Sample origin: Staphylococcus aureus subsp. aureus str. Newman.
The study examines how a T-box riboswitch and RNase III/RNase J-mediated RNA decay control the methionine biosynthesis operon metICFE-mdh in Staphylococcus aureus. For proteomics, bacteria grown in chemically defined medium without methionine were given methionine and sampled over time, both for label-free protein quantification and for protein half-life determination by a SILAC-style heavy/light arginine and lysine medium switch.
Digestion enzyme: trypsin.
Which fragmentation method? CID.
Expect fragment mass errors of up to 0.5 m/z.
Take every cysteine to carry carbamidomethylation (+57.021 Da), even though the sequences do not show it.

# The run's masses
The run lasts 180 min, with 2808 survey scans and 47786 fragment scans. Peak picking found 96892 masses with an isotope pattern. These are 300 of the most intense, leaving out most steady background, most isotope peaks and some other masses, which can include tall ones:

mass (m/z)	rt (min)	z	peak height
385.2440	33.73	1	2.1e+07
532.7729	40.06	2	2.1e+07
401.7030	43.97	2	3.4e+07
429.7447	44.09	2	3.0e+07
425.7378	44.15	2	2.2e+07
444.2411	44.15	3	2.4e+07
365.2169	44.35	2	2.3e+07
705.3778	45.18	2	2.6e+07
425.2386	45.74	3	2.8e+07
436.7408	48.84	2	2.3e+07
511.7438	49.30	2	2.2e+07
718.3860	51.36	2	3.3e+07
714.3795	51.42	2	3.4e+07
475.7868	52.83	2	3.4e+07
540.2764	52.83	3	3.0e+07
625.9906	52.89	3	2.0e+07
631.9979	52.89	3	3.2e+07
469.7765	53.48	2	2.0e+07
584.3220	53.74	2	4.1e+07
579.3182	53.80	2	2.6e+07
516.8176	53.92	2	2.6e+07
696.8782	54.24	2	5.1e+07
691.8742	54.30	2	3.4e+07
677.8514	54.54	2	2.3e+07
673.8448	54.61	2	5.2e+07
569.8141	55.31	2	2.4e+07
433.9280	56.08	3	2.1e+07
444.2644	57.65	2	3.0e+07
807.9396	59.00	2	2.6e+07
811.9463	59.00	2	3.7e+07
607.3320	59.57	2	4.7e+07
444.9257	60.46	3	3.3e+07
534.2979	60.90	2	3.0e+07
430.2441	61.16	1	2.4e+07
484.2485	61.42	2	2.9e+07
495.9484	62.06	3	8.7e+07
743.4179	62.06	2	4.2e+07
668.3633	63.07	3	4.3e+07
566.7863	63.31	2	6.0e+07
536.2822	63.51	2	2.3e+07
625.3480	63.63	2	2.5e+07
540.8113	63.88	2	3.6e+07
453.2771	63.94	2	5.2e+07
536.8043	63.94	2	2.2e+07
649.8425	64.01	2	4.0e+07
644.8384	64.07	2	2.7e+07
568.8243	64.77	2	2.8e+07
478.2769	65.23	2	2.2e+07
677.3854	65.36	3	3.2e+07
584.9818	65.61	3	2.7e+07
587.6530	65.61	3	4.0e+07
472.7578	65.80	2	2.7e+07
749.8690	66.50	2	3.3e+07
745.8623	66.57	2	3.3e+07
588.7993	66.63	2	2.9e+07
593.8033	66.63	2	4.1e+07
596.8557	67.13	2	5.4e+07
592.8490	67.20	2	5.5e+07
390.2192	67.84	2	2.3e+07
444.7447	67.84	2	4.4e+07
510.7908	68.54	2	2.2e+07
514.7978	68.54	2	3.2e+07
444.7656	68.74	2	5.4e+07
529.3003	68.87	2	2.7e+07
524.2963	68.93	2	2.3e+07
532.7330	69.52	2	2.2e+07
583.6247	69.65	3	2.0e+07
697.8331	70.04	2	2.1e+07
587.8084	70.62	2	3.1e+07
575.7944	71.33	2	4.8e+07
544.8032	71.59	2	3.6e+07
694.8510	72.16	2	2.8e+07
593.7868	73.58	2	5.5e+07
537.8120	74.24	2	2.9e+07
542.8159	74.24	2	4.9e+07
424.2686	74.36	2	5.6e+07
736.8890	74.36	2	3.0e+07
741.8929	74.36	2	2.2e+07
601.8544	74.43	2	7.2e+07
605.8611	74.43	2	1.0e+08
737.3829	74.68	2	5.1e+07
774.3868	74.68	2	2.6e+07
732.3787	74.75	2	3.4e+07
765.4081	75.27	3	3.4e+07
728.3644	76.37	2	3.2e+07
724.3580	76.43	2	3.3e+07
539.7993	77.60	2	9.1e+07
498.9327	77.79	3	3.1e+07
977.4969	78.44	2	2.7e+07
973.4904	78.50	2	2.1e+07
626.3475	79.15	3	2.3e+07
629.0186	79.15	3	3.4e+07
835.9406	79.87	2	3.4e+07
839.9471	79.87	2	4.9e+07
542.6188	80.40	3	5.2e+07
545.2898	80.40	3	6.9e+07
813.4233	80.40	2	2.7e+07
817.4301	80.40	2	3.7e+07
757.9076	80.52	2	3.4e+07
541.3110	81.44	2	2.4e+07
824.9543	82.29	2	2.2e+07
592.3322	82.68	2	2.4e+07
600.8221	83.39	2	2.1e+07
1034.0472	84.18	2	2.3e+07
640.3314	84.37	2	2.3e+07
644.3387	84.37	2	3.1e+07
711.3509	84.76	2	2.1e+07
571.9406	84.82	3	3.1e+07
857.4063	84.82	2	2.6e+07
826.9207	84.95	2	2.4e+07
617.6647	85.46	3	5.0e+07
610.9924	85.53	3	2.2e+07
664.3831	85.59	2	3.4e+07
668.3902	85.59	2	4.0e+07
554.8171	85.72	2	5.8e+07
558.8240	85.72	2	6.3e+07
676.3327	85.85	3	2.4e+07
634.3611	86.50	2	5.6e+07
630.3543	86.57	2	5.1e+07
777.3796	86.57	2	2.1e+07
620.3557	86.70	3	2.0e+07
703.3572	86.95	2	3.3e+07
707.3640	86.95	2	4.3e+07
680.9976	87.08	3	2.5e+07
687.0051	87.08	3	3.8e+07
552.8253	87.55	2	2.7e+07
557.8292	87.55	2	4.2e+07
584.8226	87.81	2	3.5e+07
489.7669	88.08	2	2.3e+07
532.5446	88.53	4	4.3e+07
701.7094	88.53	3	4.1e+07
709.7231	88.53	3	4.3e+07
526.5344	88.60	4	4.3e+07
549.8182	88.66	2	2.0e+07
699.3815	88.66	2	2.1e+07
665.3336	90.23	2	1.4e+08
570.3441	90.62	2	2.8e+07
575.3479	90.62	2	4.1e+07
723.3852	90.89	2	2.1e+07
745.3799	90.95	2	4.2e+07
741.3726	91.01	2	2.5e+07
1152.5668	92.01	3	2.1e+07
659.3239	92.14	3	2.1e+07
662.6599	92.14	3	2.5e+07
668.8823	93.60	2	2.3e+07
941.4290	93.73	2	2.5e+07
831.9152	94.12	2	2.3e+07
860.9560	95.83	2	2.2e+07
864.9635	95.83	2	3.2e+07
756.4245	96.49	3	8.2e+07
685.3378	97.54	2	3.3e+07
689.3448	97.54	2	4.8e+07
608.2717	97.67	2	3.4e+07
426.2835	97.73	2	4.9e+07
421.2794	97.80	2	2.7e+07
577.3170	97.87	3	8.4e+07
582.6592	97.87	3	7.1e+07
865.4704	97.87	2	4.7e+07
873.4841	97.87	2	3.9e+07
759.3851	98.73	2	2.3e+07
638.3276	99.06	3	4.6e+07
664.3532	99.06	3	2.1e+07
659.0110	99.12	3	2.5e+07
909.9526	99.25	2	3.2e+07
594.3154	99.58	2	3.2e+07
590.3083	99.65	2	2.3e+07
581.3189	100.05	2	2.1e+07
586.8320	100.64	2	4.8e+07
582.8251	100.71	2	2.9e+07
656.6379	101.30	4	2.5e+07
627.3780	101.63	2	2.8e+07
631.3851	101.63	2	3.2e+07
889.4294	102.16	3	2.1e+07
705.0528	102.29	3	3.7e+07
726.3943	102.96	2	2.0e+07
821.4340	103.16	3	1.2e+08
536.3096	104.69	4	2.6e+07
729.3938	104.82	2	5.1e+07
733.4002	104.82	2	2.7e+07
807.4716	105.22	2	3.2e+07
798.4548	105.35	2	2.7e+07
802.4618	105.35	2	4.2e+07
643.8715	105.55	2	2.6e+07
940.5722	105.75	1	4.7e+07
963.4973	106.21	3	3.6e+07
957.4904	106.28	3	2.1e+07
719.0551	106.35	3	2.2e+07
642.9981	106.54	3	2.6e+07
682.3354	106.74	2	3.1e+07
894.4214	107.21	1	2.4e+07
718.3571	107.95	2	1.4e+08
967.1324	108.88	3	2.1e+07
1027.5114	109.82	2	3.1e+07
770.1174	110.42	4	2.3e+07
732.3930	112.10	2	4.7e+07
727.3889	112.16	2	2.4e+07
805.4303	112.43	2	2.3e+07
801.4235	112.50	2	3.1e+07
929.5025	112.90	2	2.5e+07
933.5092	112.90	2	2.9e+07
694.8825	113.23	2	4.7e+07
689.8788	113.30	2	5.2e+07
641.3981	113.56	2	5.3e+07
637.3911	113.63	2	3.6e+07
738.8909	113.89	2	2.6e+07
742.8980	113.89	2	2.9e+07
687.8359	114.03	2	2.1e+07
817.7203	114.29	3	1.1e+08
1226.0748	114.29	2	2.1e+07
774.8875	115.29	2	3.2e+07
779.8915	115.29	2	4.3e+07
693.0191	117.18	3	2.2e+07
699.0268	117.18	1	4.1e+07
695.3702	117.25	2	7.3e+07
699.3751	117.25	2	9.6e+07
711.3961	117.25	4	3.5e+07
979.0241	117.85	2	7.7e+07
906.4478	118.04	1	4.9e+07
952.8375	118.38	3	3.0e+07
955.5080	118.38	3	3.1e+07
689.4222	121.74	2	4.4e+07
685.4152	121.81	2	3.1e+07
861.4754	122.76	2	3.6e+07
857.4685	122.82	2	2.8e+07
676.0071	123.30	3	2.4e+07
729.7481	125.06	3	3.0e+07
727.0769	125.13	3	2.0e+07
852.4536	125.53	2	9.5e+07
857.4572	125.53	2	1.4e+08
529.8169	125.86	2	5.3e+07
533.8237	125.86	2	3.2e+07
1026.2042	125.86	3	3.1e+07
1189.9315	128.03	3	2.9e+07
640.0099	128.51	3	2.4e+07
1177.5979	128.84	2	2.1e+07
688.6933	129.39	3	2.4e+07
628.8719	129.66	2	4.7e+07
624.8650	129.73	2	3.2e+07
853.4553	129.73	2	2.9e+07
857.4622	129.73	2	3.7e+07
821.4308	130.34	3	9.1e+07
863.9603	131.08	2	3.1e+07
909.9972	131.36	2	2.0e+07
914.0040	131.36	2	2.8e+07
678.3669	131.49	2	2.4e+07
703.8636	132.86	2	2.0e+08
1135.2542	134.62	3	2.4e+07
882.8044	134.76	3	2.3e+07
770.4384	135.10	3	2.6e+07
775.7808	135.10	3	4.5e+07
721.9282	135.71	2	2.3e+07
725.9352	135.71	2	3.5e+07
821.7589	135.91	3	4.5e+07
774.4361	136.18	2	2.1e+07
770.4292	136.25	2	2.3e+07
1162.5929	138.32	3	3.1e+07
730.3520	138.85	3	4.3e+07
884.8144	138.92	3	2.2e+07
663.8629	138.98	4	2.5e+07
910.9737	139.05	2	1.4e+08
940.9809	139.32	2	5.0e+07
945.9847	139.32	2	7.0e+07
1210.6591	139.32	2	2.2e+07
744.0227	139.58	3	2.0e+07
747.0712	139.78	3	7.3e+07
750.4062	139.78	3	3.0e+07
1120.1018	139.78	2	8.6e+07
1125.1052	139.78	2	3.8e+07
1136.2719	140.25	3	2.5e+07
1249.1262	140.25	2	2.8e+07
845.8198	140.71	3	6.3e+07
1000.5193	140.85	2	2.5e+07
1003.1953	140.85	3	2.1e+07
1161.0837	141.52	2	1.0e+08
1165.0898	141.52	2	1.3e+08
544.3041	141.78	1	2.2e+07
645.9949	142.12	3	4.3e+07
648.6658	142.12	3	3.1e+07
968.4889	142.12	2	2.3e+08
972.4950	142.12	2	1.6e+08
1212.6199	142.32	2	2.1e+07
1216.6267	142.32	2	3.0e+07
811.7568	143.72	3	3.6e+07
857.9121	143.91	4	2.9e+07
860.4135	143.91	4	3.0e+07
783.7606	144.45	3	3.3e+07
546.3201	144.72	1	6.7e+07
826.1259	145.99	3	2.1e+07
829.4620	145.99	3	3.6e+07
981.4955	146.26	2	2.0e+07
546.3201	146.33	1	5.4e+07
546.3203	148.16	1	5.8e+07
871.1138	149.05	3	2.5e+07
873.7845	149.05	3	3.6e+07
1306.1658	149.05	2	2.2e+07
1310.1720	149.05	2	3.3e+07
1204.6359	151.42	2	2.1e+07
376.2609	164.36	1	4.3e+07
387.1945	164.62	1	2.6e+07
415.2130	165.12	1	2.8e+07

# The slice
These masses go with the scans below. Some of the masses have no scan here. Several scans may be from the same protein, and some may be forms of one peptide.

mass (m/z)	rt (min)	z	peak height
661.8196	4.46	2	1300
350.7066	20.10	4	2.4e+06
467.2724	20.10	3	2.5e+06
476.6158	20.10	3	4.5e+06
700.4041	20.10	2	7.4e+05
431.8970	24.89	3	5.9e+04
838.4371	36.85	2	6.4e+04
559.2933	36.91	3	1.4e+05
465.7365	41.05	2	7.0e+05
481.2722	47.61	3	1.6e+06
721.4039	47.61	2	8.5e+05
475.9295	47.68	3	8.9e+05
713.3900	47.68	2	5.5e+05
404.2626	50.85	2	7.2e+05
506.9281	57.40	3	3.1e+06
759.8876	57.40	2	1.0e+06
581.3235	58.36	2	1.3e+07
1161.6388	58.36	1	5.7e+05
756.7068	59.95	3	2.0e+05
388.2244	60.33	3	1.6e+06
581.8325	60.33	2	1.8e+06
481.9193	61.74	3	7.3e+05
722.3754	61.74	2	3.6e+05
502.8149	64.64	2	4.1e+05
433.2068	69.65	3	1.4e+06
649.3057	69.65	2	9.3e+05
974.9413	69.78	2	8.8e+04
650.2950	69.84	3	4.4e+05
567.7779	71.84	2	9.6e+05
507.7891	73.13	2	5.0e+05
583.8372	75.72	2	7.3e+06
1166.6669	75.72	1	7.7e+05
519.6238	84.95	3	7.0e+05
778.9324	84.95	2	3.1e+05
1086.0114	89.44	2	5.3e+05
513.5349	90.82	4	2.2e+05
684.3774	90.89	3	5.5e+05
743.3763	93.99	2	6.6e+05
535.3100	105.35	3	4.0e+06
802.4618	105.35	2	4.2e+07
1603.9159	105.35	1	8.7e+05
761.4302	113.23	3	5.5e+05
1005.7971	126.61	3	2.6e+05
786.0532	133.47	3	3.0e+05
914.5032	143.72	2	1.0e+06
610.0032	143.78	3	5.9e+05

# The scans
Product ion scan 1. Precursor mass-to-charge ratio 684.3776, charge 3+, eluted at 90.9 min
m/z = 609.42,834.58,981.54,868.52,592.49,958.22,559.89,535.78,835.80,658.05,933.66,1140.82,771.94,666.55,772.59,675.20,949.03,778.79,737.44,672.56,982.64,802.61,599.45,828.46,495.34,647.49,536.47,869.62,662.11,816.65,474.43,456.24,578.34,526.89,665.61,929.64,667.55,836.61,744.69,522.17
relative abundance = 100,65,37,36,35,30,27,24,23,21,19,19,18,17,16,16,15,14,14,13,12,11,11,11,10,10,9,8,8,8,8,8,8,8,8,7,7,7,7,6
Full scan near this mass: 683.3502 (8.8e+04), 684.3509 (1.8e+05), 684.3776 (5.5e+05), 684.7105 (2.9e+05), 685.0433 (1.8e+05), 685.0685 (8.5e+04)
Proposed peptide: K(+8.01)GTTLPIDVHLMIENPEK(+8.01) (99%)
Source protein: Ribulose-phosphate 3-epimerase (rpe, A0A0H3K7Q8)
Matched peaks: 495.34 [y(4)+]; 526.89 [b(10)-H2O++]; 535.78 [b(10)++]; 559.89 [y(9)++]; 592.49 [b(11)++]; 609.42 [y(10)++]; 658.05 [b(12)++ or y(11)-H2O++]; 737.44 [y(6)+]; 771.94 [y(13)++]; 828.46 [y(14)++]; 834.58 [b(8)+]; 868.52 [y(7)+]; 869.62 [y(7)+ isotope]; 929.64 [y(16)++]; 933.66 [b(9)+]; 949.03 [b(17)++ or y(17)-H2O++]; 958.22 [y(17)++]; 981.54 [y(8)+]; 982.64 [y(8)+ isotope]

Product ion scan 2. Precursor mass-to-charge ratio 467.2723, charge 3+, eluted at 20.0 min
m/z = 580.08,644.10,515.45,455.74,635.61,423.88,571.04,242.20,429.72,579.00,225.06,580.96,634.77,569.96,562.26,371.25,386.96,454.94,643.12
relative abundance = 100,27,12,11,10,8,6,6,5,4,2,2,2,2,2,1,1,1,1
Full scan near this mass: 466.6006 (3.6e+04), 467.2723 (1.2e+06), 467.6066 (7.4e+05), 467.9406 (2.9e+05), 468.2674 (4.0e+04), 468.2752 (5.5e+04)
Proposed peptide: IQETRPLSATKR (90%)
Source protein: Small ribosomal subunit protein uS17 (rpsQ, A6QJ83)
Matched peaks: 225.06 [b(2)-NH3+]; 242.20 [b(2)+]; 429.72 [y(11)+++]; 455.74 [y(8)-H2O++]; 515.45 [y(9)++]; 571.04 [y(10)-H2O++]; 580.08 [y(10)++]; 644.10 [y(11)++]

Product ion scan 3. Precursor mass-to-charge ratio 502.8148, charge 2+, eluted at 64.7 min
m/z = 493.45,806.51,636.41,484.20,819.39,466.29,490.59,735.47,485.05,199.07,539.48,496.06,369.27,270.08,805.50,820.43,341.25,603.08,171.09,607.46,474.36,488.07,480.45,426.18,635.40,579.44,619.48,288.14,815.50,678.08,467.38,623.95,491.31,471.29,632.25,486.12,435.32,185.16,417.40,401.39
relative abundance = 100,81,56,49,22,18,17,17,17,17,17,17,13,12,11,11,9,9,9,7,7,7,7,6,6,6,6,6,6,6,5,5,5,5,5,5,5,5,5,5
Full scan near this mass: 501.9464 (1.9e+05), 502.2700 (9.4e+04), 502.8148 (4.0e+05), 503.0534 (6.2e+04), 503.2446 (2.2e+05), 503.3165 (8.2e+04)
Proposed peptide: VVAVGLPVDK(+8.01) (99%)
Source protein: Alcohol dehydrogenase (adh, Q99W07)
Matched peaks: 171.09 [a(2)+]; 199.07 [b(2)+]; 270.08 [y(2)+ or b(3)+]; 341.25 [a(4)+]; 369.27 [y(3)+ or b(4)+]; 426.18 [b(5)+]; 466.29 [y(4)+]; 467.38 [y(4)+ isotope]; 493.45 [prec-H2O++]; 539.48 [b(6)+]; 579.44 [y(5)+]; 636.41 [y(6)+]; 735.47 [y(7)+ or b(8)+]; 806.51 [y(8)+]

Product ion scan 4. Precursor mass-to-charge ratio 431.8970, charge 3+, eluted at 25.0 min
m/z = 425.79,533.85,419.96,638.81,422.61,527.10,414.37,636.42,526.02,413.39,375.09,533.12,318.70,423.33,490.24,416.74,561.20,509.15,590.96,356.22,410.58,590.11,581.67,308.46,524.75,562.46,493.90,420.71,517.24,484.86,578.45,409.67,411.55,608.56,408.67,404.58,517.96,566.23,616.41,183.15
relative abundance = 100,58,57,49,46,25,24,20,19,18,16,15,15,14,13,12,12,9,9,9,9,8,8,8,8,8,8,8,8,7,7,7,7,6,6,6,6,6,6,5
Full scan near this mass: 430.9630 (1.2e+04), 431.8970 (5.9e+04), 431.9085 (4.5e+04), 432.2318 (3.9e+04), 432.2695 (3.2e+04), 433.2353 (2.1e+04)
Proposed peptide: QVSETLGEER(+10.01)K(+8.01) (99%)
Source protein: Adenylosuccinate lyase (purB, Q99SX9)
Matched peaks: 318.70 [y(5)++]; 375.09 [y(6)++]; 422.61 [b(8)++]; 425.79 [y(7)++]; 490.24 [y(8)++]; 533.85 [y(9)++]; 561.20 [b(10)-H2O++ or y(4)-H2O+]; 636.42 [y(5)+]

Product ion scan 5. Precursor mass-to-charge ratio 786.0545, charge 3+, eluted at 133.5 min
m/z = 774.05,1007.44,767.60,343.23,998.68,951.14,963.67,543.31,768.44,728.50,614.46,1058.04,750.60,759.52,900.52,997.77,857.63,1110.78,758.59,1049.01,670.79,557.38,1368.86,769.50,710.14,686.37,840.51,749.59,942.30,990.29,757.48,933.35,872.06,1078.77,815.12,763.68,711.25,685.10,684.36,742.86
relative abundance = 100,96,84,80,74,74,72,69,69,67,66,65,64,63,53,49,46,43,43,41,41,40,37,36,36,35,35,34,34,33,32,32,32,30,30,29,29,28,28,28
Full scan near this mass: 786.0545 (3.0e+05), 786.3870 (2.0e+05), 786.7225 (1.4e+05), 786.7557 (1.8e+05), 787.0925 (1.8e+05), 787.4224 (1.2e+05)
Proposed peptide: K(+8.01)LEEINDIFEEMENGTITGR(+10.01) (99%)
Source protein: a variant or close relative of Alcohol dehydrogenase (adh, Q99W07)
Matched peaks: 343.23 [y(3)+]; 557.38 [y(5)+]; 614.46 [y(6)+]; 685.10 [b(11)++]; 728.50 [y(7)+]; 750.60 [b(12)++]; 815.12 [b(13)++]; 857.63 [y(8)+]; 872.06 [b(14)++]; 900.52 [b(15)++]; 951.14 [b(16)++]; 963.67 [b(8)+]; 1007.44 [b(17)++]; 1058.04 [b(18)++]; 1110.78 [b(9)+ or y(19)++]; 1368.86 [b(11)+]

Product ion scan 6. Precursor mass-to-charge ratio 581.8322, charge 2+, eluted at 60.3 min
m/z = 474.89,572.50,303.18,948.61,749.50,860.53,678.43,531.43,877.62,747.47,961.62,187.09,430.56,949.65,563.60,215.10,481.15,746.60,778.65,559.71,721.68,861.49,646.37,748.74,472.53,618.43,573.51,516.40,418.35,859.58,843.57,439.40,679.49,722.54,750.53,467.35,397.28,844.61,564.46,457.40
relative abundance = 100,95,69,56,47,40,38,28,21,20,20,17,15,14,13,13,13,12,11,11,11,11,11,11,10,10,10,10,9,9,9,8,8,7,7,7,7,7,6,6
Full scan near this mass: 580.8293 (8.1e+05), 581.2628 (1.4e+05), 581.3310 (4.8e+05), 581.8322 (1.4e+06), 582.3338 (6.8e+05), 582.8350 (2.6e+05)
Proposed peptide: TIAQAFLDKR (99%)
Source protein: S-ribosylhomocysteine lyase (luxS, A6QIX8)
Matched peaks: 187.09 [a(2)+]; 215.10 [b(2)+]; 303.18 [y(2)+]; 397.28 [b(4)-NH3+]; 418.35 [y(3)+]; 439.40 [y(7)++]; 457.40 [a(5)+]; 467.35 [b(5)-H2O+]; 474.89 [y(8)++]; 531.43 [y(4)+]; 572.50 [prec-H2O++]; 678.43 [y(5)+]; 679.49 [y(5)+ isotope]; 749.50 [y(6)+]; 750.53 [y(6)+ isotope]; 843.57 [b(8)-NH3+]; 859.58 [y(7)-H2O+]; 860.53 [b(8)+]; 861.49 [b(8)+ isotope]; 877.62 [y(7)+]; 948.61 [y(8)+]; 949.65 [y(8)+ isotope]

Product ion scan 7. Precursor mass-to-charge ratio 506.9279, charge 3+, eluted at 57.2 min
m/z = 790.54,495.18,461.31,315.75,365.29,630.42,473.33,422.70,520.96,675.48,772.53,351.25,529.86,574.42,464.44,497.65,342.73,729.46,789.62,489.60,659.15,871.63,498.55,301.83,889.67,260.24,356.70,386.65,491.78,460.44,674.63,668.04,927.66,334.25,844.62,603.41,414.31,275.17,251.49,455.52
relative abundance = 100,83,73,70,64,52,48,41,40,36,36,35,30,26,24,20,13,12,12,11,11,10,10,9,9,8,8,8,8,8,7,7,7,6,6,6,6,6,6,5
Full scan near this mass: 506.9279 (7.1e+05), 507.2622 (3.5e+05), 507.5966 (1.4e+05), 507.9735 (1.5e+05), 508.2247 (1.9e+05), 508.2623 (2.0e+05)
Proposed peptide: HHLNQVDTIFER(+10.01) (99%)
Source protein: Adenylosuccinate lyase (purB, Q99SX9)
Matched peaks: 275.17 [b(2)+]; 315.75 [b(5)++]; 365.29 [b(6)++]; 422.70 [b(7)++]; 461.31 [y(3)+]; 464.44 [b(8)-H2O++]; 473.33 [b(8)++]; 520.96 [b(9)-H2O++]; 529.86 [b(9)++]; 574.42 [y(4)+]; 603.41 [b(10)++]; 630.42 [b(5)+]; 659.15 [b(11)-H2O++]; 668.04 [b(11)++]; 675.48 [y(5)+]; 729.46 [b(6)+]; 790.54 [y(6)+]; 844.62 [b(7)+]; 889.67 [y(7)+]

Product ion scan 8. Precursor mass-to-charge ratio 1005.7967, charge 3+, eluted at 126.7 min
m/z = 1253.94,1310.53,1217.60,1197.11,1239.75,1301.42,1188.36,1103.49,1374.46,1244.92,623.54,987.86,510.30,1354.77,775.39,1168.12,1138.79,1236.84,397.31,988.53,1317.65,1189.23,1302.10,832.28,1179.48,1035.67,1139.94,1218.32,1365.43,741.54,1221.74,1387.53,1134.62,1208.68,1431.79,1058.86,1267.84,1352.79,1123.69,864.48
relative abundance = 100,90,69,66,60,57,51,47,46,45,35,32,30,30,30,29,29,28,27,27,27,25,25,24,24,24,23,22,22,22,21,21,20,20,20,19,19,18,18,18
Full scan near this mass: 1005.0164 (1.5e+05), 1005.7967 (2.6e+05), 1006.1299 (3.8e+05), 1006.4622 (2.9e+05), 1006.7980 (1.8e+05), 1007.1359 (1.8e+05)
Proposed peptide: ENYFCDR(+10.01)DYQDFLTNCQILIQNK(+8.01) (90%)
Source protein: Uncharacterized protein (NWMN_0763, A0A0H3K7P0)
Matched peaks: 397.31 [y(3)+]; 510.30 [y(4)+]; 623.54 [y(5)+]; 741.54 [y(12)-H2O++]; 832.28 [b(12)++]; 864.48 [y(7)+]; 1138.79 [y(9)+]; 1139.94 [y(9)+ isotope]; 1197.11 [b(18)++]; 1221.74 [y(10)-H2O+]; 1239.75 [y(10)+]; 1253.94 [b(19)++]; 1301.42 [b(20)-H2O++]; 1310.53 [b(20)++]; 1352.79 [y(11)+]; 1365.43 [b(21)-H2O++]; 1374.46 [b(21)++]

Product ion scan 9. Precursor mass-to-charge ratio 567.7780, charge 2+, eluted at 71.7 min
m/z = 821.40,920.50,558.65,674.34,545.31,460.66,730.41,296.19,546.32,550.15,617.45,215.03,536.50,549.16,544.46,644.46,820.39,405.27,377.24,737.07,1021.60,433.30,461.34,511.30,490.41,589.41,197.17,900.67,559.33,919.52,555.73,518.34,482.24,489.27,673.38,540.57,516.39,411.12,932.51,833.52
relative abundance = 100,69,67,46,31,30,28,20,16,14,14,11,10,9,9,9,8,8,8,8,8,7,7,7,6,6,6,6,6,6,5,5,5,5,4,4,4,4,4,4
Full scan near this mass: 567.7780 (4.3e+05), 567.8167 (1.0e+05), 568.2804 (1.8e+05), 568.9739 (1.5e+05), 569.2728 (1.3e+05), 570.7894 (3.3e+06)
Proposed peptide: LTVFEDNMR(+10.01) (99%)
Source protein: Adenylosuccinate lyase (purB, Q99SX9)
Matched peaks: 197.17 [b(2)-H2O+]; 215.03 [b(2)+]; 296.19 [b(3)-H2O+]; 433.30 [a(4)+]; 460.66 [y(7)++]; 461.34 [b(4)+]; 511.30 [y(8)++]; 545.31 [y(4)+]; 558.65 [prec-H2O++]; 674.34 [y(5)+]; 821.40 [y(6)+]; 920.50 [y(7)+]; 932.51 [b(8)-H2O+]; 1021.60 [y(8)+]

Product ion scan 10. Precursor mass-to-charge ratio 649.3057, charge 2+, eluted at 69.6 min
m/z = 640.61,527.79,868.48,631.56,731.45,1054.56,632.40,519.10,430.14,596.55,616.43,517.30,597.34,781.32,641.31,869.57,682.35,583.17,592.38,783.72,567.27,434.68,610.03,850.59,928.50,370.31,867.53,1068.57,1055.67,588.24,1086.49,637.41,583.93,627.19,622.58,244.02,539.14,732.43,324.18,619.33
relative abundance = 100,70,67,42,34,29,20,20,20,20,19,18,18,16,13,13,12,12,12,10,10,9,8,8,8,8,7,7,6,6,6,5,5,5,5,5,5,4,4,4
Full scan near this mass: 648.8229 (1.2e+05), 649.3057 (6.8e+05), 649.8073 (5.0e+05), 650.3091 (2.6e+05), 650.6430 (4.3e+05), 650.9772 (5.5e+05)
Proposed peptide: NEWHDVFGTGK(+8.01) (99%)
Source protein: S-ribosylhomocysteine lyase (luxS, A6QIX8)
Matched peaks: 244.02 [b(2)+]; 370.31 [y(4)+]; 430.14 [b(3)+]; 434.68 [y(8)++]; 517.30 [y(5)+]; 527.79 [y(9)++]; 539.14 [a(4)+]; 567.27 [b(4)+]; 592.38 [y(10)++]; 616.43 [y(6)+]; 640.61 [prec-H2O++]; 682.35 [b(5)+]; 731.45 [y(7)+]; 732.43 [y(7)+ isotope]; 781.32 [b(6)+]; 868.48 [y(8)+]; 869.57 [y(8)+ isotope]; 928.50 [b(7)+]; 1054.56 [y(9)+]; 1055.67 [y(9)+ isotope]; 1068.57 [b(9)-H2O+]; 1086.49 [b(9)+]

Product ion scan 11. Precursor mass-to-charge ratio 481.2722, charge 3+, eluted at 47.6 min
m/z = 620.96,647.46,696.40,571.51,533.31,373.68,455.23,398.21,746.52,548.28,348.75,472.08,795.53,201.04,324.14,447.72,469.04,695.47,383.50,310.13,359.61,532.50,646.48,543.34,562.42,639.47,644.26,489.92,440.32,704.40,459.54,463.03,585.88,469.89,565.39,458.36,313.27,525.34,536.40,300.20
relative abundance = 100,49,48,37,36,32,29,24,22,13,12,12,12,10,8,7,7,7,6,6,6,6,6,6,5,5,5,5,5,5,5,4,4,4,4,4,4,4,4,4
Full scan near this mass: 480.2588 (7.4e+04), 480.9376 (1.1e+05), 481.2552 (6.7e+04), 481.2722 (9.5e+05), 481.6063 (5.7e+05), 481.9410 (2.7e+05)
Proposed peptide: SGK(+8.01)VPAVVYGYGTK(+8.01) (90%)
Source protein: Large ribosomal subunit protein bL25 (rplY, Q99WA2)
Matched peaks: 313.27 [y(3)+]; 348.75 [y(6)++]; 373.68 [b(8)++]; 398.21 [y(7)++]; 447.72 [y(8)++]; 455.23 [b(9)++]; 458.36 [y(4)-H2O+]; 533.31 [y(5)+]; 548.28 [b(6)+]; 565.39 [b(11)++]; 647.46 [b(7)+]; 696.40 [y(6)+]; 746.52 [b(8)+]; 795.53 [y(7)+]

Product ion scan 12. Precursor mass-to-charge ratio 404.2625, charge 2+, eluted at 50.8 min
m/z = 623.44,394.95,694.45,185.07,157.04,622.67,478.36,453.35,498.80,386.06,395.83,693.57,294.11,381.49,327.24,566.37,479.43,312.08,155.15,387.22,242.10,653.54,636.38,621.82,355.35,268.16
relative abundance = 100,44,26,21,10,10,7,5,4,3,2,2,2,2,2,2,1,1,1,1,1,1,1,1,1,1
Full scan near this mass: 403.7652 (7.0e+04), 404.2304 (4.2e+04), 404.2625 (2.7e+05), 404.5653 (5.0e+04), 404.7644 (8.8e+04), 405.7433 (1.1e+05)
Proposed peptide: IAGLNAIK(+8.01) (99%)
Source protein: Ribulose-phosphate 3-epimerase (rpe, A0A0H3K7Q8)
Matched peaks: 155.15 [y(1)+]; 157.04 [a(2)+]; 185.07 [b(2)+]; 394.95 [prec-H2O++]; 453.35 [y(4)+]; 623.44 [y(6)+]; 694.45 [y(7)+]

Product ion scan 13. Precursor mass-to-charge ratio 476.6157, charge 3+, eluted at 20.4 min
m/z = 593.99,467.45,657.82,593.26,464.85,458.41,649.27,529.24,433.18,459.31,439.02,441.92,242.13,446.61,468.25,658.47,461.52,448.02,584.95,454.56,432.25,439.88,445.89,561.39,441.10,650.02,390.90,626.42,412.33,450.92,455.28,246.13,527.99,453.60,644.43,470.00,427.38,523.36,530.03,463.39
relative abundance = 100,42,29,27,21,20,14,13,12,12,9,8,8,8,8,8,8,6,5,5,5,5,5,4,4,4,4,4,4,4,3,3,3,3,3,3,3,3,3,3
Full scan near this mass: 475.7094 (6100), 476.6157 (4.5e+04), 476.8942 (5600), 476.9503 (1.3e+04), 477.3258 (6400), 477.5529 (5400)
Compared with scan 2, this peptide measures about 28.03 Da heavier. The peaks in common include that scan's b(2)+. Moved by the same mass, divided by the ion's charge: scan 2's y(9)++ to 529.24, y(10)++ to 593.99, y(11)++ to 657.82, y(11)+++ to 439.02.
Proposed peptide: IQETR(+10.01)PLSATK(+8.01)R(+10.01) (50%) or none of these (50%)
Source protein: Small ribosomal subunit protein uS17 (rpsQ, A6QJ83), if the peptide is right
Matched peaks: 242.13 [b(2)+]; 439.02 [y(11)+++]; 529.24 [y(9)++]; 593.99 [y(10)++]; 657.82 [y(11)++]

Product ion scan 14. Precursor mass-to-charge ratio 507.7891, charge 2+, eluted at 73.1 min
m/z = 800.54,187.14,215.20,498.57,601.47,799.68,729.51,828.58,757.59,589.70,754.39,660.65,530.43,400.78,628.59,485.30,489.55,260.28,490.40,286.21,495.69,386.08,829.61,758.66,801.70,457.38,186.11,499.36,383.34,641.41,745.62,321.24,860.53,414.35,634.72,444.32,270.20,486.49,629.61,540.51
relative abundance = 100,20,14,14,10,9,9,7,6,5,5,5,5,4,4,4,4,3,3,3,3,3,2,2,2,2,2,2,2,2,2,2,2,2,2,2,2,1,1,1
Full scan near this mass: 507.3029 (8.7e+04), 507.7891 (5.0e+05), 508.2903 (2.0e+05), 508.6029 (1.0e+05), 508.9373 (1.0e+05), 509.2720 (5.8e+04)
Compared with scan 6, the neutral mass is about 148.09 Da lighter. Shared peaks include that scan's b(2)+ and b(8)+. Shifted by that mass: that scan's y(3)+ to 270.20 (y(2)+ here), y(4)+ to 383.34 (y(3)+ here), y(5)+ to 530.43 (y(4)+ here), y(6)+ to 601.47 (y(5)+ here), y(7)+ to 729.51 (y(6)+ here).
Proposed peptide: TIAQAFLDK(+8.01) (99%)
Source protein: S-ribosylhomocysteine lyase (luxS, A6QIX8)
Matched peaks: 187.14 [a(2)+]; 215.20 [b(2)+]; 270.20 [y(2)+]; 286.21 [b(3)+]; 383.34 [y(3)+]; 400.78 [y(7)++]; 414.35 [b(4)+]; 485.30 [b(5)+]; 486.49 [b(5)+ isotope]; 530.43 [y(4)+]; 601.47 [y(5)+]; 729.51 [y(6)+]; 800.54 [y(7)+]; 801.70 [y(7)+ isotope]; 860.53 [b(8)+]

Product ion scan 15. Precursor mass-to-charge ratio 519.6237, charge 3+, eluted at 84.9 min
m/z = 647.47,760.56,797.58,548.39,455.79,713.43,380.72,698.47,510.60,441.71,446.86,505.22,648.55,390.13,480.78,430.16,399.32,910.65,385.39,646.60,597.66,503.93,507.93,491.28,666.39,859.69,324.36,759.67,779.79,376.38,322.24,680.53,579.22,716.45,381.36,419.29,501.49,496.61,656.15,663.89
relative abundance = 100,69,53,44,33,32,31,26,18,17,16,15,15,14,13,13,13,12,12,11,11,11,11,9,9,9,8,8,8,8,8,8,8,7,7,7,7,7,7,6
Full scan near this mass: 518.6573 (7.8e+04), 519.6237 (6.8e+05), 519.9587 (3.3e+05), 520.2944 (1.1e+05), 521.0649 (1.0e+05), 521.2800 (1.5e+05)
Proposed peptide: MDK(+8.01)TITVLVETYK(+8.01) (99%)
Source protein: Small ribosomal subunit protein uS17 (rpsQ, A6QJ83)
Matched peaks: 324.36 [y(5)++]; 380.72 [y(6)++]; 399.32 [b(7)++]; 419.29 [y(3)+]; 446.86 [b(8)-H2O++]; 455.79 [b(8)++]; 480.78 [y(8)++]; 496.61 [b(9)-H2O++]; 548.39 [y(4)+]; 647.47 [y(5)+]; 648.55 [y(5)+ isotope]; 656.15 [y(11)++]; 680.53 [b(6)-H2O+]; 698.47 [b(6)+]; 713.43 [y(12)++]; 760.56 [y(6)+]; 797.58 [b(7)+]; 859.69 [y(7)+]; 910.65 [b(8)+]

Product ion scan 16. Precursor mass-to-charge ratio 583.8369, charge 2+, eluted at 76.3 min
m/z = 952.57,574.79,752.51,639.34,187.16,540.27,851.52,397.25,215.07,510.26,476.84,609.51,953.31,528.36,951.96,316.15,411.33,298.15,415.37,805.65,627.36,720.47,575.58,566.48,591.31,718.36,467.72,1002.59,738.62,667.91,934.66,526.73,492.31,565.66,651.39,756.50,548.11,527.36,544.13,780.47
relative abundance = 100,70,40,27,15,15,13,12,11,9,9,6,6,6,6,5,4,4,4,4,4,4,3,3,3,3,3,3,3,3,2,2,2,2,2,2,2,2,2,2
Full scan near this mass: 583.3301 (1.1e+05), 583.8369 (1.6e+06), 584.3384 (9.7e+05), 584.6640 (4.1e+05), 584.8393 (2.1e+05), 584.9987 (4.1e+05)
Proposed peptide: TITVLVETYK (99%)
Source protein: Small ribosomal subunit protein uS17 (rpsQ, A6QJ83)
Matched peaks: 187.16 [a(2)+]; 215.07 [b(2)+]; 298.15 [b(3)-H2O+]; 316.15 [b(3)+]; 397.25 [b(4)-H2O+]; 411.33 [y(3)+]; 415.37 [b(4)+]; 476.84 [y(8)++]; 510.26 [b(5)-H2O+]; 528.36 [b(5)+]; 540.27 [y(4)+]; 574.79 [prec-H2O++]; 609.51 [b(6)-H2O+]; 627.36 [b(6)+]; 639.34 [y(5)+]; 738.62 [b(7)-H2O+]; 752.51 [y(6)+]; 756.50 [b(7)+]; 851.52 [y(7)+]; 934.66 [y(8)-H2O+]; 952.57 [y(8)+]; 1002.59 [b(9)-H2O+]

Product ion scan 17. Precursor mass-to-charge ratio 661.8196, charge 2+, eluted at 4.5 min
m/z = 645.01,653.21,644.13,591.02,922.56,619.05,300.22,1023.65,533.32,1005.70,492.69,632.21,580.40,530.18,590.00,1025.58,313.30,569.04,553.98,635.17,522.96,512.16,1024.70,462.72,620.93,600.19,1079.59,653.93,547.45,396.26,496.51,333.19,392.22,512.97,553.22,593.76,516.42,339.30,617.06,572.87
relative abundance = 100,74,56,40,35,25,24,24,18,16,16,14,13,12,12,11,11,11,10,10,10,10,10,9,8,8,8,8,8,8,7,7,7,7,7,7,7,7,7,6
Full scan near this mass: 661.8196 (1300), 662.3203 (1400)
Proposed peptide: YK(+8.01)THDENNSAK(+8.01) (99%)
Source protein: Small ribosomal subunit protein uS17 (rpsQ, A6QJ83)
Matched peaks: 300.22 [b(2)+]; 313.30 [y(3)+]; 580.40 [y(10)++]; 653.21 [prec-H2O++]; 922.56 [y(8)+]; 1023.65 [y(9)+]; 1024.70 [y(9)+ isotope]; 1079.59 [b(9)-H2O+]

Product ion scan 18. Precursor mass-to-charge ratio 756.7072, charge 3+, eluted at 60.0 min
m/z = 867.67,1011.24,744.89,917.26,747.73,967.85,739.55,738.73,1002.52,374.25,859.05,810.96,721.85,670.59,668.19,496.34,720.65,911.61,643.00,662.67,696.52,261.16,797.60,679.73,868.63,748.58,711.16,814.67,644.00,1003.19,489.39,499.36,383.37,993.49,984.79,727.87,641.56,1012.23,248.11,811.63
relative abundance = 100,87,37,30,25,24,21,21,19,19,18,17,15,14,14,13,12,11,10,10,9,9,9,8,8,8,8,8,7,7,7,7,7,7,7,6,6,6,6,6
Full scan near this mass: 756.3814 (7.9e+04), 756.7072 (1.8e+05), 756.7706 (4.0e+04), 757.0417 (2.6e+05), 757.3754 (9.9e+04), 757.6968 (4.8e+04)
Proposed peptide: SCSTVIDR(+10.01)PMTVNTVNNDVK(+8.01) (90%)
Source protein: Putative formate dehydrogenase SAV2309 (SAV2309, Q931G2) (or a close relative)
Matched peaks: 248.11 [b(2)+]; 670.59 [y(12)++ or b(12)-H2O++]; 679.73 [b(12)++]; 696.52 [y(6)+]; 797.60 [y(7)+]; 810.96 [y(14)++]; 867.67 [y(15)++]; 911.61 [y(8)+]; 917.26 [y(16)++]; 967.85 [y(17)++]; 993.49 [y(9)-NH3+]; 1011.24 [y(18)++]

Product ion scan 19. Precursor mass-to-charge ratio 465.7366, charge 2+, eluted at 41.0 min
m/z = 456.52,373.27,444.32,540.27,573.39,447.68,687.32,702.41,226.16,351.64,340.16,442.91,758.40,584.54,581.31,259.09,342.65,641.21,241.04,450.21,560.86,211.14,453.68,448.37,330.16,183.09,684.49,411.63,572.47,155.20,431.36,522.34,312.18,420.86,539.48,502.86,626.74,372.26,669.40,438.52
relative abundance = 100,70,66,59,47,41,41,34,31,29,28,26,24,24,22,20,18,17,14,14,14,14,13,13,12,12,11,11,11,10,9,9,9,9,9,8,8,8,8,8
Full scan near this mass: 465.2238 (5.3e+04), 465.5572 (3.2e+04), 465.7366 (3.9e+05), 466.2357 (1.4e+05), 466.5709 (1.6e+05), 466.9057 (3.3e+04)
Proposed peptide: EVEEAFAK(+8.01) (99%)
Source protein: Adenylosuccinate lyase (purB, Q99SX9)
Matched peaks: 155.20 [y(1)+]; 211.14 [b(2)-H2O+]; 226.16 [y(2)+]; 330.16 [a(3)+]; 340.16 [b(3)-H2O+]; 351.64 [y(6)++]; 373.27 [y(3)+]; 444.32 [y(4)+]; 456.52 [prec-H2O++]; 540.27 [b(5)-H2O+]; 573.39 [y(5)+]; 687.32 [b(6)-H2O+]; 702.41 [y(6)+]; 758.40 [b(7)-H2O+]

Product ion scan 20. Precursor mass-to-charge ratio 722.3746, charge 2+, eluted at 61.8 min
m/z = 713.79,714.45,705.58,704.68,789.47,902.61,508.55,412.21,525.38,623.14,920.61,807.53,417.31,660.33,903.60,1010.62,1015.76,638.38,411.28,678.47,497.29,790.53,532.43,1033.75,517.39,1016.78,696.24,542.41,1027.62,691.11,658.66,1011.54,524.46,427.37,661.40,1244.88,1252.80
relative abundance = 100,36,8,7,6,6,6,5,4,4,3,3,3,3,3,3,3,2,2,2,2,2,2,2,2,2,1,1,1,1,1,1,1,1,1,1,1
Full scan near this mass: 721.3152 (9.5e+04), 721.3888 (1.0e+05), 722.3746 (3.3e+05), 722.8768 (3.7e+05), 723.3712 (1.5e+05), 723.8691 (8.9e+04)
Proposed peptide: QANDIIEKDLER (99%)
Source protein: Adenylosuccinate lyase (purB, Q99SX9)
Matched peaks: 411.28 [b(4)-H2O+]; 412.21 [b(4)-NH3+]; 417.31 [y(3)+]; 508.55 [y(8)++]; 525.38 [b(5)-NH3+]; 623.14 [y(10)++]; 638.38 [b(6)-NH3+]; 660.33 [y(5)+]; 661.40 [y(5)+ isotope]; 713.79 [prec-H2O++]; 789.47 [y(6)+]; 790.53 [y(6)+ isotope]; 902.61 [y(7)+]; 903.60 [y(7)+ isotope]; 1010.62 [b(9)-NH3+]; 1011.54 [b(9)-NH3+ isotope]; 1015.76 [y(8)+]; 1016.78 [y(8)+ isotope]; 1027.62 [b(9)+]

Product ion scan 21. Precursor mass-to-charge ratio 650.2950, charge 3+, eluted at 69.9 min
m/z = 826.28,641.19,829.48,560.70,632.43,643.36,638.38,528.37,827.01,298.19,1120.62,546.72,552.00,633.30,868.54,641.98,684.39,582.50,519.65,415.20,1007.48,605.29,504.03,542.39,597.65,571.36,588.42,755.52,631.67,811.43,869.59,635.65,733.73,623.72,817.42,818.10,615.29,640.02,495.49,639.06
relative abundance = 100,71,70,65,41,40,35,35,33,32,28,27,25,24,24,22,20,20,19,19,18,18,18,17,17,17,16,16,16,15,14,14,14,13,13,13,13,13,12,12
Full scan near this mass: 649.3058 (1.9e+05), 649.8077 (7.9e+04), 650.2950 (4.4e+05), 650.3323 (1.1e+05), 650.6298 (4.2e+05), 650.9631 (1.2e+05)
Proposed peptide: YSR(+10.01)EEMSNIWTDQNR(+10.01) (99%)
Source protein: Adenylosuccinate lyase (purB, Q99SX9)
Matched peaks: 415.20 [y(6)++]; 495.49 [b(8)-H2O++]; 528.37 [b(4)-H2O+]; 542.39 [y(4)+]; 552.00 [b(9)-H2O++]; 560.70 [b(9)++]; 643.36 [y(5)+]; 811.43 [y(6)-H2O+]; 826.28 [b(13)++]; 829.48 [y(6)+]; 1007.48 [b(8)+]; 1120.62 [b(9)+]

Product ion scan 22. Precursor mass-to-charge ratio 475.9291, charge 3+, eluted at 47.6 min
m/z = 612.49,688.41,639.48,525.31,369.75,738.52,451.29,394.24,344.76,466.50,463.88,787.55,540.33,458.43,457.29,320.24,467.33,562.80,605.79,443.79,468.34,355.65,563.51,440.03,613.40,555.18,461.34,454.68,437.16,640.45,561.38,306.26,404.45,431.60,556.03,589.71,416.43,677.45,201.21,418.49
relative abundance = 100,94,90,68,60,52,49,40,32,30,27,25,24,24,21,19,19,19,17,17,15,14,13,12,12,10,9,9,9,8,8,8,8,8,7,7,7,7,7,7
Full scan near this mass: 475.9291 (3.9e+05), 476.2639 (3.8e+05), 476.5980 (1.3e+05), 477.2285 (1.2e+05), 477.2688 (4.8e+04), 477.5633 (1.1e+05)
Proposed peptide: SGKVPAVVYGYGTK (99%)
Source protein: Large ribosomal subunit protein bL25 (rplY, Q99WA2)
Matched peaks: 320.24 [b(7)++]; 344.76 [y(6)++]; 369.75 [b(8)++]; 394.24 [y(7)++]; 443.79 [y(8)++]; 451.29 [b(9)++ or b(5)-H2O+]; 468.34 [y(4)+]; 525.31 [y(5)+]; 540.33 [b(6)+]; 561.38 [b(11)++]; 589.71 [b(12)++]; 639.48 [b(7)+]; 688.41 [y(6)+]; 738.52 [b(8)+]; 787.55 [y(7)+]

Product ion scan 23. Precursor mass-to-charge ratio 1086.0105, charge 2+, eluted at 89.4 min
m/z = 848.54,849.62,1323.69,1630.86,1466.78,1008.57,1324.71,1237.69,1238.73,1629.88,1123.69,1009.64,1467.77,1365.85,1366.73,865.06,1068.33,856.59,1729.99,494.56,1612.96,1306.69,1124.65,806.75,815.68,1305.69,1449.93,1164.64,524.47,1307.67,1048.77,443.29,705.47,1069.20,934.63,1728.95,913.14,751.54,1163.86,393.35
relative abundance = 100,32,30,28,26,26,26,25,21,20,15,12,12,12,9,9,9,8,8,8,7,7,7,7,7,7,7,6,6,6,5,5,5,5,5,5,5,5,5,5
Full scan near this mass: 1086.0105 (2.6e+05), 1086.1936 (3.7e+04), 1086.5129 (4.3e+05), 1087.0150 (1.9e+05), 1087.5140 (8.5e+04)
Proposed peptide: SEIIVYTQNDCPPCTFVK (99%)
Source protein: Redoxin faimily protein NrdH (nrdH, A0A0H3KC34)
Matched peaks: 393.35 [y(3)+]; 443.29 [b(4)+]; 494.56 [y(4)+]; 524.47 [b(5)-H2O+]; 705.47 [b(6)+]; 751.54 [y(6)+]; 815.68 [y(13)++]; 848.54 [y(7)+]; 849.62 [y(7)+ isotope]; 865.06 [y(14)++]; 934.63 [b(8)+]; 1008.57 [y(8)+]; 1009.64 [y(8)+ isotope]; 1048.77 [b(9)+]; 1123.69 [y(9)+]; 1124.65 [y(9)+ isotope]; 1163.86 [b(10)+]; 1237.69 [y(10)+]; 1238.73 [y(10)+ isotope]; 1305.69 [b(11)-H2O+]; 1306.69 [b(11)-NH3+]; 1307.67 [b(11)-NH3+ isotope]; 1323.69 [b(11)+]; 1324.71 [b(11)+ isotope]; 1365.85 [y(11)+]; 1366.73 [y(11)+ isotope]; 1466.78 [y(12)+]; 1467.77 [y(12)+ isotope]; 1612.96 [y(13)-NH3+]; 1629.88 [y(13)+]; 1728.95 [y(14)+]

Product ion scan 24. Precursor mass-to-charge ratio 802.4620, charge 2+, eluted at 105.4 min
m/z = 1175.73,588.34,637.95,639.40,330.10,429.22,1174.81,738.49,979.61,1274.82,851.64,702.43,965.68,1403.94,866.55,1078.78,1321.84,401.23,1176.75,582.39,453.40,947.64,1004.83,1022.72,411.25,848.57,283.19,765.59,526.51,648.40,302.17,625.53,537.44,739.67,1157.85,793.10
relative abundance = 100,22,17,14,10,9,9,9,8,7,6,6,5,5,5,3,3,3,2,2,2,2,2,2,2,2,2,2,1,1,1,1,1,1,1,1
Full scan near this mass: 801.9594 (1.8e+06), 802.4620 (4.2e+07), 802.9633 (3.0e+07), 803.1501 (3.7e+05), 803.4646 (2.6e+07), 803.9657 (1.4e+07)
Proposed peptide: TVEVPVQLVGEAVGAK(+8.01) (99%)
Source protein: Large ribosomal subunit protein bL25 (rplY, Q99WA2)
Matched peaks: 283.19 [y(3)+]; 330.10 [b(3)+]; 401.23 [a(4)+]; 411.25 [b(4)-H2O+]; 429.22 [b(4)+]; 453.40 [y(5)+]; 582.39 [y(6)+]; 588.34 [y(12)++]; 637.95 [y(13)++]; 639.40 [y(7)+]; 702.43 [y(14)++]; 738.49 [y(8)+]; 739.67 [y(8)+ isotope]; 848.57 [b(8)-H2O+]; 851.64 [y(9)+]; 866.55 [b(8)+]; 947.64 [b(9)-H2O+]; 965.68 [b(9)+]; 979.61 [y(10)+]; 1022.72 [b(10)+]; 1078.78 [y(11)+]; 1175.73 [y(12)+]; 1176.75 [y(12)+ isotope]; 1274.82 [y(13)+]; 1321.84 [b(13)+]; 1403.94 [y(14)+]

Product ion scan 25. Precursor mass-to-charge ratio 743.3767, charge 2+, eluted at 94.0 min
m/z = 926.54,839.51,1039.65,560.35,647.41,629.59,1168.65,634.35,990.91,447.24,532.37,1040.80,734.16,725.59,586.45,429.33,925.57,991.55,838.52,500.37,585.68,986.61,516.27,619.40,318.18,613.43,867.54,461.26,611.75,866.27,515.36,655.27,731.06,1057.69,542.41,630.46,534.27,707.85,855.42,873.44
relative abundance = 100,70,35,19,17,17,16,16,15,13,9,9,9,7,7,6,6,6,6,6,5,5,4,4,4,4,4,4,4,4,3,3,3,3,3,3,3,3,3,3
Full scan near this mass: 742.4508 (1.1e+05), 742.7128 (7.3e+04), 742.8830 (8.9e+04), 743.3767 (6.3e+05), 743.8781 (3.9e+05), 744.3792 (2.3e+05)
Proposed peptide: AFVEISPELAEDR(+10.01) (99%)
Source protein: Putative formate dehydrogenase SAV2309 (SAV2309, Q931G2) (or a close relative)
Matched peaks: 318.18 [b(3)+]; 447.24 [b(4)+]; 500.37 [y(4)+]; 532.37 [a(5)+]; 542.41 [b(5)-H2O+]; 560.35 [b(5)+]; 613.43 [y(5)+]; 619.40 [a(6)+]; 634.35 [y(11)++]; 647.41 [b(6)+]; 707.85 [y(12)++]; 734.16 [prec-H2O++]; 839.51 [y(7)+]; 855.42 [b(8)-H2O+]; 873.44 [b(8)+]; 926.54 [y(8)+]; 986.61 [b(9)+]; 1039.65 [y(9)+]; 1040.80 [y(9)+ isotope]; 1057.69 [b(10)+]; 1168.65 [y(10)+]

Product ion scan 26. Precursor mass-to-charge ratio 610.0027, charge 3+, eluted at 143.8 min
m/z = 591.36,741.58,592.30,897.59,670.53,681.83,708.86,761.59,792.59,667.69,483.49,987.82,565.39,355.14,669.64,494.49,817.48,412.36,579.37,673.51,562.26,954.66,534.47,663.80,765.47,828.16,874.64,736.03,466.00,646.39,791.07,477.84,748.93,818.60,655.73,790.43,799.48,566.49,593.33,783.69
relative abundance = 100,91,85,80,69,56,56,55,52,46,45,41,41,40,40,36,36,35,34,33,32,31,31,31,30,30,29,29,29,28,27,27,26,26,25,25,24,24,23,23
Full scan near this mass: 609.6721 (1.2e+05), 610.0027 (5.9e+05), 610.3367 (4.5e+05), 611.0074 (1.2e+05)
Proposed peptide: IMLPDVTIALDYALNR(+10.01) (99%)
Source protein: Adenylosuccinate lyase (purB, Q99SX9)
Matched peaks: 412.36 [y(3)+]; 477.84 [b(9)++]; 483.49 [y(4)+]; 534.47 [b(10)++]; 646.39 [y(5)+]; 669.64 [b(6)+]; 673.51 [b(12)++]; 736.03 [y(13)++]; 761.59 [y(6)+]; 765.47 [b(14)++]; 783.69 [y(14)-H2O++]; 792.59 [y(14)++]; 874.64 [y(7)+]; 954.66 [b(9)+]

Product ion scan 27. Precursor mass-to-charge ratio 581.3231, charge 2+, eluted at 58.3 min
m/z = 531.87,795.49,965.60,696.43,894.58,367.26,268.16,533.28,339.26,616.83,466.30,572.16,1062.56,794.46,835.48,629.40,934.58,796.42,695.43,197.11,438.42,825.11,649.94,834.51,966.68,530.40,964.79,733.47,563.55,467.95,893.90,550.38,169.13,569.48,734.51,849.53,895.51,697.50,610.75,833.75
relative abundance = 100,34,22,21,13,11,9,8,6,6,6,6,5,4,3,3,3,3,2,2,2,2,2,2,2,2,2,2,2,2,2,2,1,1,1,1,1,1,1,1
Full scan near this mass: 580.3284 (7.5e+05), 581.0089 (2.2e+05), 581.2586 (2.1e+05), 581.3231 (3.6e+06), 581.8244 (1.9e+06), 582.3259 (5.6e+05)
Relative to scan 11, this peptide measures about 280.16 Da lighter. Recurring here: that scan's y(5)+, y(6)+ and y(7)+. Moved by the same mass: scan 11's b(6)+ to 268.16 (b(3)+ here), b(7)+ to 367.26 (b(4)+ here), b(8)+ to 466.30 (b(5)+ here).
Proposed peptide: VPAVVYGYGTK(+8.01) (99%)
Source protein: Large ribosomal subunit protein bL25 (rplY, Q99WA2)
Matched peaks: 169.13 [a(2)+]; 197.11 [b(2)+]; 268.16 [b(3)+]; 339.26 [a(4)+]; 367.26 [b(4)+]; 438.42 [a(5)+]; 466.30 [b(5)+]; 531.87 [y(10)++]; 533.28 [y(5)+]; 629.40 [b(6)+]; 696.43 [y(6)+]; 697.50 [y(6)+ isotope]; 795.49 [y(7)+]; 796.42 [y(7)+ isotope]; 849.53 [b(8)+]; 894.58 [y(8)+]; 895.51 [y(8)+ isotope]; 965.60 [y(9)+]; 966.68 [y(9)+ isotope]; 1062.56 [y(10)+]

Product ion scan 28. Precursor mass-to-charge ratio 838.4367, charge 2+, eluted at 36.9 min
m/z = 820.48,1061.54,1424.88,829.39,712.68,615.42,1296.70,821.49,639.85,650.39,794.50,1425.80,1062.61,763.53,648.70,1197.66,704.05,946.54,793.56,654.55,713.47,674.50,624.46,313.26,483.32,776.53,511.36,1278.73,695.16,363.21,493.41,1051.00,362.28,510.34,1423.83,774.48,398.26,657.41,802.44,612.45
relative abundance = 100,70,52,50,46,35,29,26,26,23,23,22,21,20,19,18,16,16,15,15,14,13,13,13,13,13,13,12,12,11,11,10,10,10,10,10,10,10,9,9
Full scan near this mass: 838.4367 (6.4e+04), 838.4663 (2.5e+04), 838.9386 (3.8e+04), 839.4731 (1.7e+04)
Proposed peptide: GMVR(+10.01)EEAYDK(+8.01)VQPK(+8.01) (99%)
Source protein: Adenylosuccinate lyase (purB, Q99SX9)
Matched peaks: 362.28 [y(3)-H2O+]; 363.21 [y(3)-NH3+]; 615.42 [y(5)+]; 695.16 [y(11)++]; 829.39 [prec-H2O++]; 946.54 [b(8)+]; 1061.54 [b(9)+]; 1062.61 [b(9)+ isotope]; 1197.66 [b(10)+]; 1278.73 [b(11)-H2O+]; 1296.70 [b(11)+]; 1424.88 [b(12)+]; 1425.80 [b(12)+ isotope]

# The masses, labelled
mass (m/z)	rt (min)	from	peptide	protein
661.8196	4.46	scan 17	YK(+8.01)THDENNSAK(+8.01)	rpsQ
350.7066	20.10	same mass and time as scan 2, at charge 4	IQETRPLSATKR	rpsQ
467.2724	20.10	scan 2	IQETRPLSATKR	rpsQ
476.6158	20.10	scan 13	IQETR(+10.01)PLSATK(+8.01)R(+10.01) (uncertain)	rpsQ, if the peptide is right
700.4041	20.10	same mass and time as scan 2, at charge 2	IQETRPLSATKR	rpsQ
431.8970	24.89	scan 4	QVSETLGEER(+10.01)K(+8.01)	purB
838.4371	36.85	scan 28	GMVR(+10.01)EEAYDK(+8.01)VQPK(+8.01)	purB
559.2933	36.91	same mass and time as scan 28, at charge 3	GMVR(+10.01)EEAYDK(+8.01)VQPK(+8.01)	purB
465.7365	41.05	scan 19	EVEEAFAK(+8.01)	purB
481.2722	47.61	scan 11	SGK(+8.01)VPAVVYGYGTK(+8.01)	rplY
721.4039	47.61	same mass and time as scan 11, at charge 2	SGK(+8.01)VPAVVYGYGTK(+8.01)	rplY
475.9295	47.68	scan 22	SGKVPAVVYGYGTK	rplY
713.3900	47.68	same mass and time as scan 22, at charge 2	SGKVPAVVYGYGTK	rplY
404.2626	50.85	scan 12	IAGLNAIK(+8.01)	rpe
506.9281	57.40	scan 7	HHLNQVDTIFER(+10.01)	purB
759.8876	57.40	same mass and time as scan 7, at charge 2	HHLNQVDTIFER(+10.01)	purB
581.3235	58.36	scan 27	VPAVVYGYGTK(+8.01)	rplY
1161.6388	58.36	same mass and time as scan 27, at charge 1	VPAVVYGYGTK(+8.01)	rplY
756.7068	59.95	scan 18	SCSTVIDR(+10.01)PMTVNTVNNDVK(+8.01)	SAV2309 (or a close relative)
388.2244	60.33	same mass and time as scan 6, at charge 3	TIAQAFLDKR	luxS
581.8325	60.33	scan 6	TIAQAFLDKR	luxS
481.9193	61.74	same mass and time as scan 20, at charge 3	QANDIIEKDLER	purB
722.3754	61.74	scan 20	QANDIIEKDLER	purB
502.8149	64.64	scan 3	VVAVGLPVDK(+8.01)	adh
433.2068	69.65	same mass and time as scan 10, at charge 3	NEWHDVFGTGK(+8.01)	luxS
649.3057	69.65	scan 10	NEWHDVFGTGK(+8.01)	luxS
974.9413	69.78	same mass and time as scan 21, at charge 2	YSR(+10.01)EEMSNIWTDQNR(+10.01)	purB
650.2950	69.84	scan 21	YSR(+10.01)EEMSNIWTDQNR(+10.01)	purB
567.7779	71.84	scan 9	LTVFEDNMR(+10.01)	purB
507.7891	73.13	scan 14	TIAQAFLDK(+8.01)	luxS
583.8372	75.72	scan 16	TITVLVETYK	rpsQ
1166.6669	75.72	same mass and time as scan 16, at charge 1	TITVLVETYK	rpsQ
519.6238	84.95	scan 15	MDK(+8.01)TITVLVETYK(+8.01)	rpsQ
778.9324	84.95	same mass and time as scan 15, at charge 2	MDK(+8.01)TITVLVETYK(+8.01)	rpsQ
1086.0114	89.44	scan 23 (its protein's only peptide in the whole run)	SEIIVYTQNDCPPCTFVK	nrdH (rests on one peptide)
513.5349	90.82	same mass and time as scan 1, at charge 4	K(+8.01)GTTLPIDVHLMIENPEK(+8.01)	rpe
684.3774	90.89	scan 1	K(+8.01)GTTLPIDVHLMIENPEK(+8.01)	rpe
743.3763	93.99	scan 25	AFVEISPELAEDR(+10.01)	SAV2309 (or a close relative)
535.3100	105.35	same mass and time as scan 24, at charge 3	TVEVPVQLVGEAVGAK(+8.01)	rplY
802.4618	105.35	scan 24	TVEVPVQLVGEAVGAK(+8.01)	rplY
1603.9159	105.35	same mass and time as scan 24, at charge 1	TVEVPVQLVGEAVGAK(+8.01)	rplY
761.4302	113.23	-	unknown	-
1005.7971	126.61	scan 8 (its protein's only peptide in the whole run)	ENYFCDR(+10.01)DYQDFLTNCQILIQNK(+8.01)	Uncharacterized protein (A0A0H3K7P0) (rests on one peptide)
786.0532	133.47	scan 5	K(+8.01)LEEINDIFEEMENGTITGR(+10.01)	a variant or close relative of adh
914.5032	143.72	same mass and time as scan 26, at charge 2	IMLPDVTIALDYALNR(+10.01)	purB
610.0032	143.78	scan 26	IMLPDVTIALDYALNR(+10.01)	purB

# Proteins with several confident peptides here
- Scans 1 and 12: 2 peptides of Ribulose-phosphate 3-epimerase (rpe, A0A0H3K7Q8). These scans cover residues 56-73 and 155-162 of its 214 residues.
- Scans 2, 15, 16 and 17: 4 peptides of Small ribosomal subunit protein uS17 (rpsQ, A6QJ83). These scans cover residues 19-31, 46-56 and 63-74 of its 87 residues. Scan 13 may belong here too.
- Scans 3 and 5: 2 peptides of Alcohol dehydrogenase (adh, Q99W07) or of its close relatives.
- Scans 4, 7, 9, 19, 20, 21, 26 and 28: 8 peptides of Adenylosuccinate lyase (purB, Q99SX9). These scans cover residues 5-19, 76-86, 108-119, 250-257, 311-326, 334-342, 365-378 and 416-427 of its 431 residues.
- Scans 6, 10 and 14: 3 peptides of S-ribosylhomocysteine lyase (luxS, A6QIX8). These scans cover residues 136-156 of its 156 residues.
- Scans 11, 22, 24 and 27: 3 peptides of Large ribosomal subunit protein bL25 (rplY, Q99WA2). These scans cover residues 24-37 and 101-116 of its 217 residues.
- Scans 18 and 25: 2 peptides of Putative formate dehydrogenase SAV2309 (SAV2309, Q931G2). These scans cover residues 62-81 and 851-863 of its 984 residues. Each could also come from a close relative.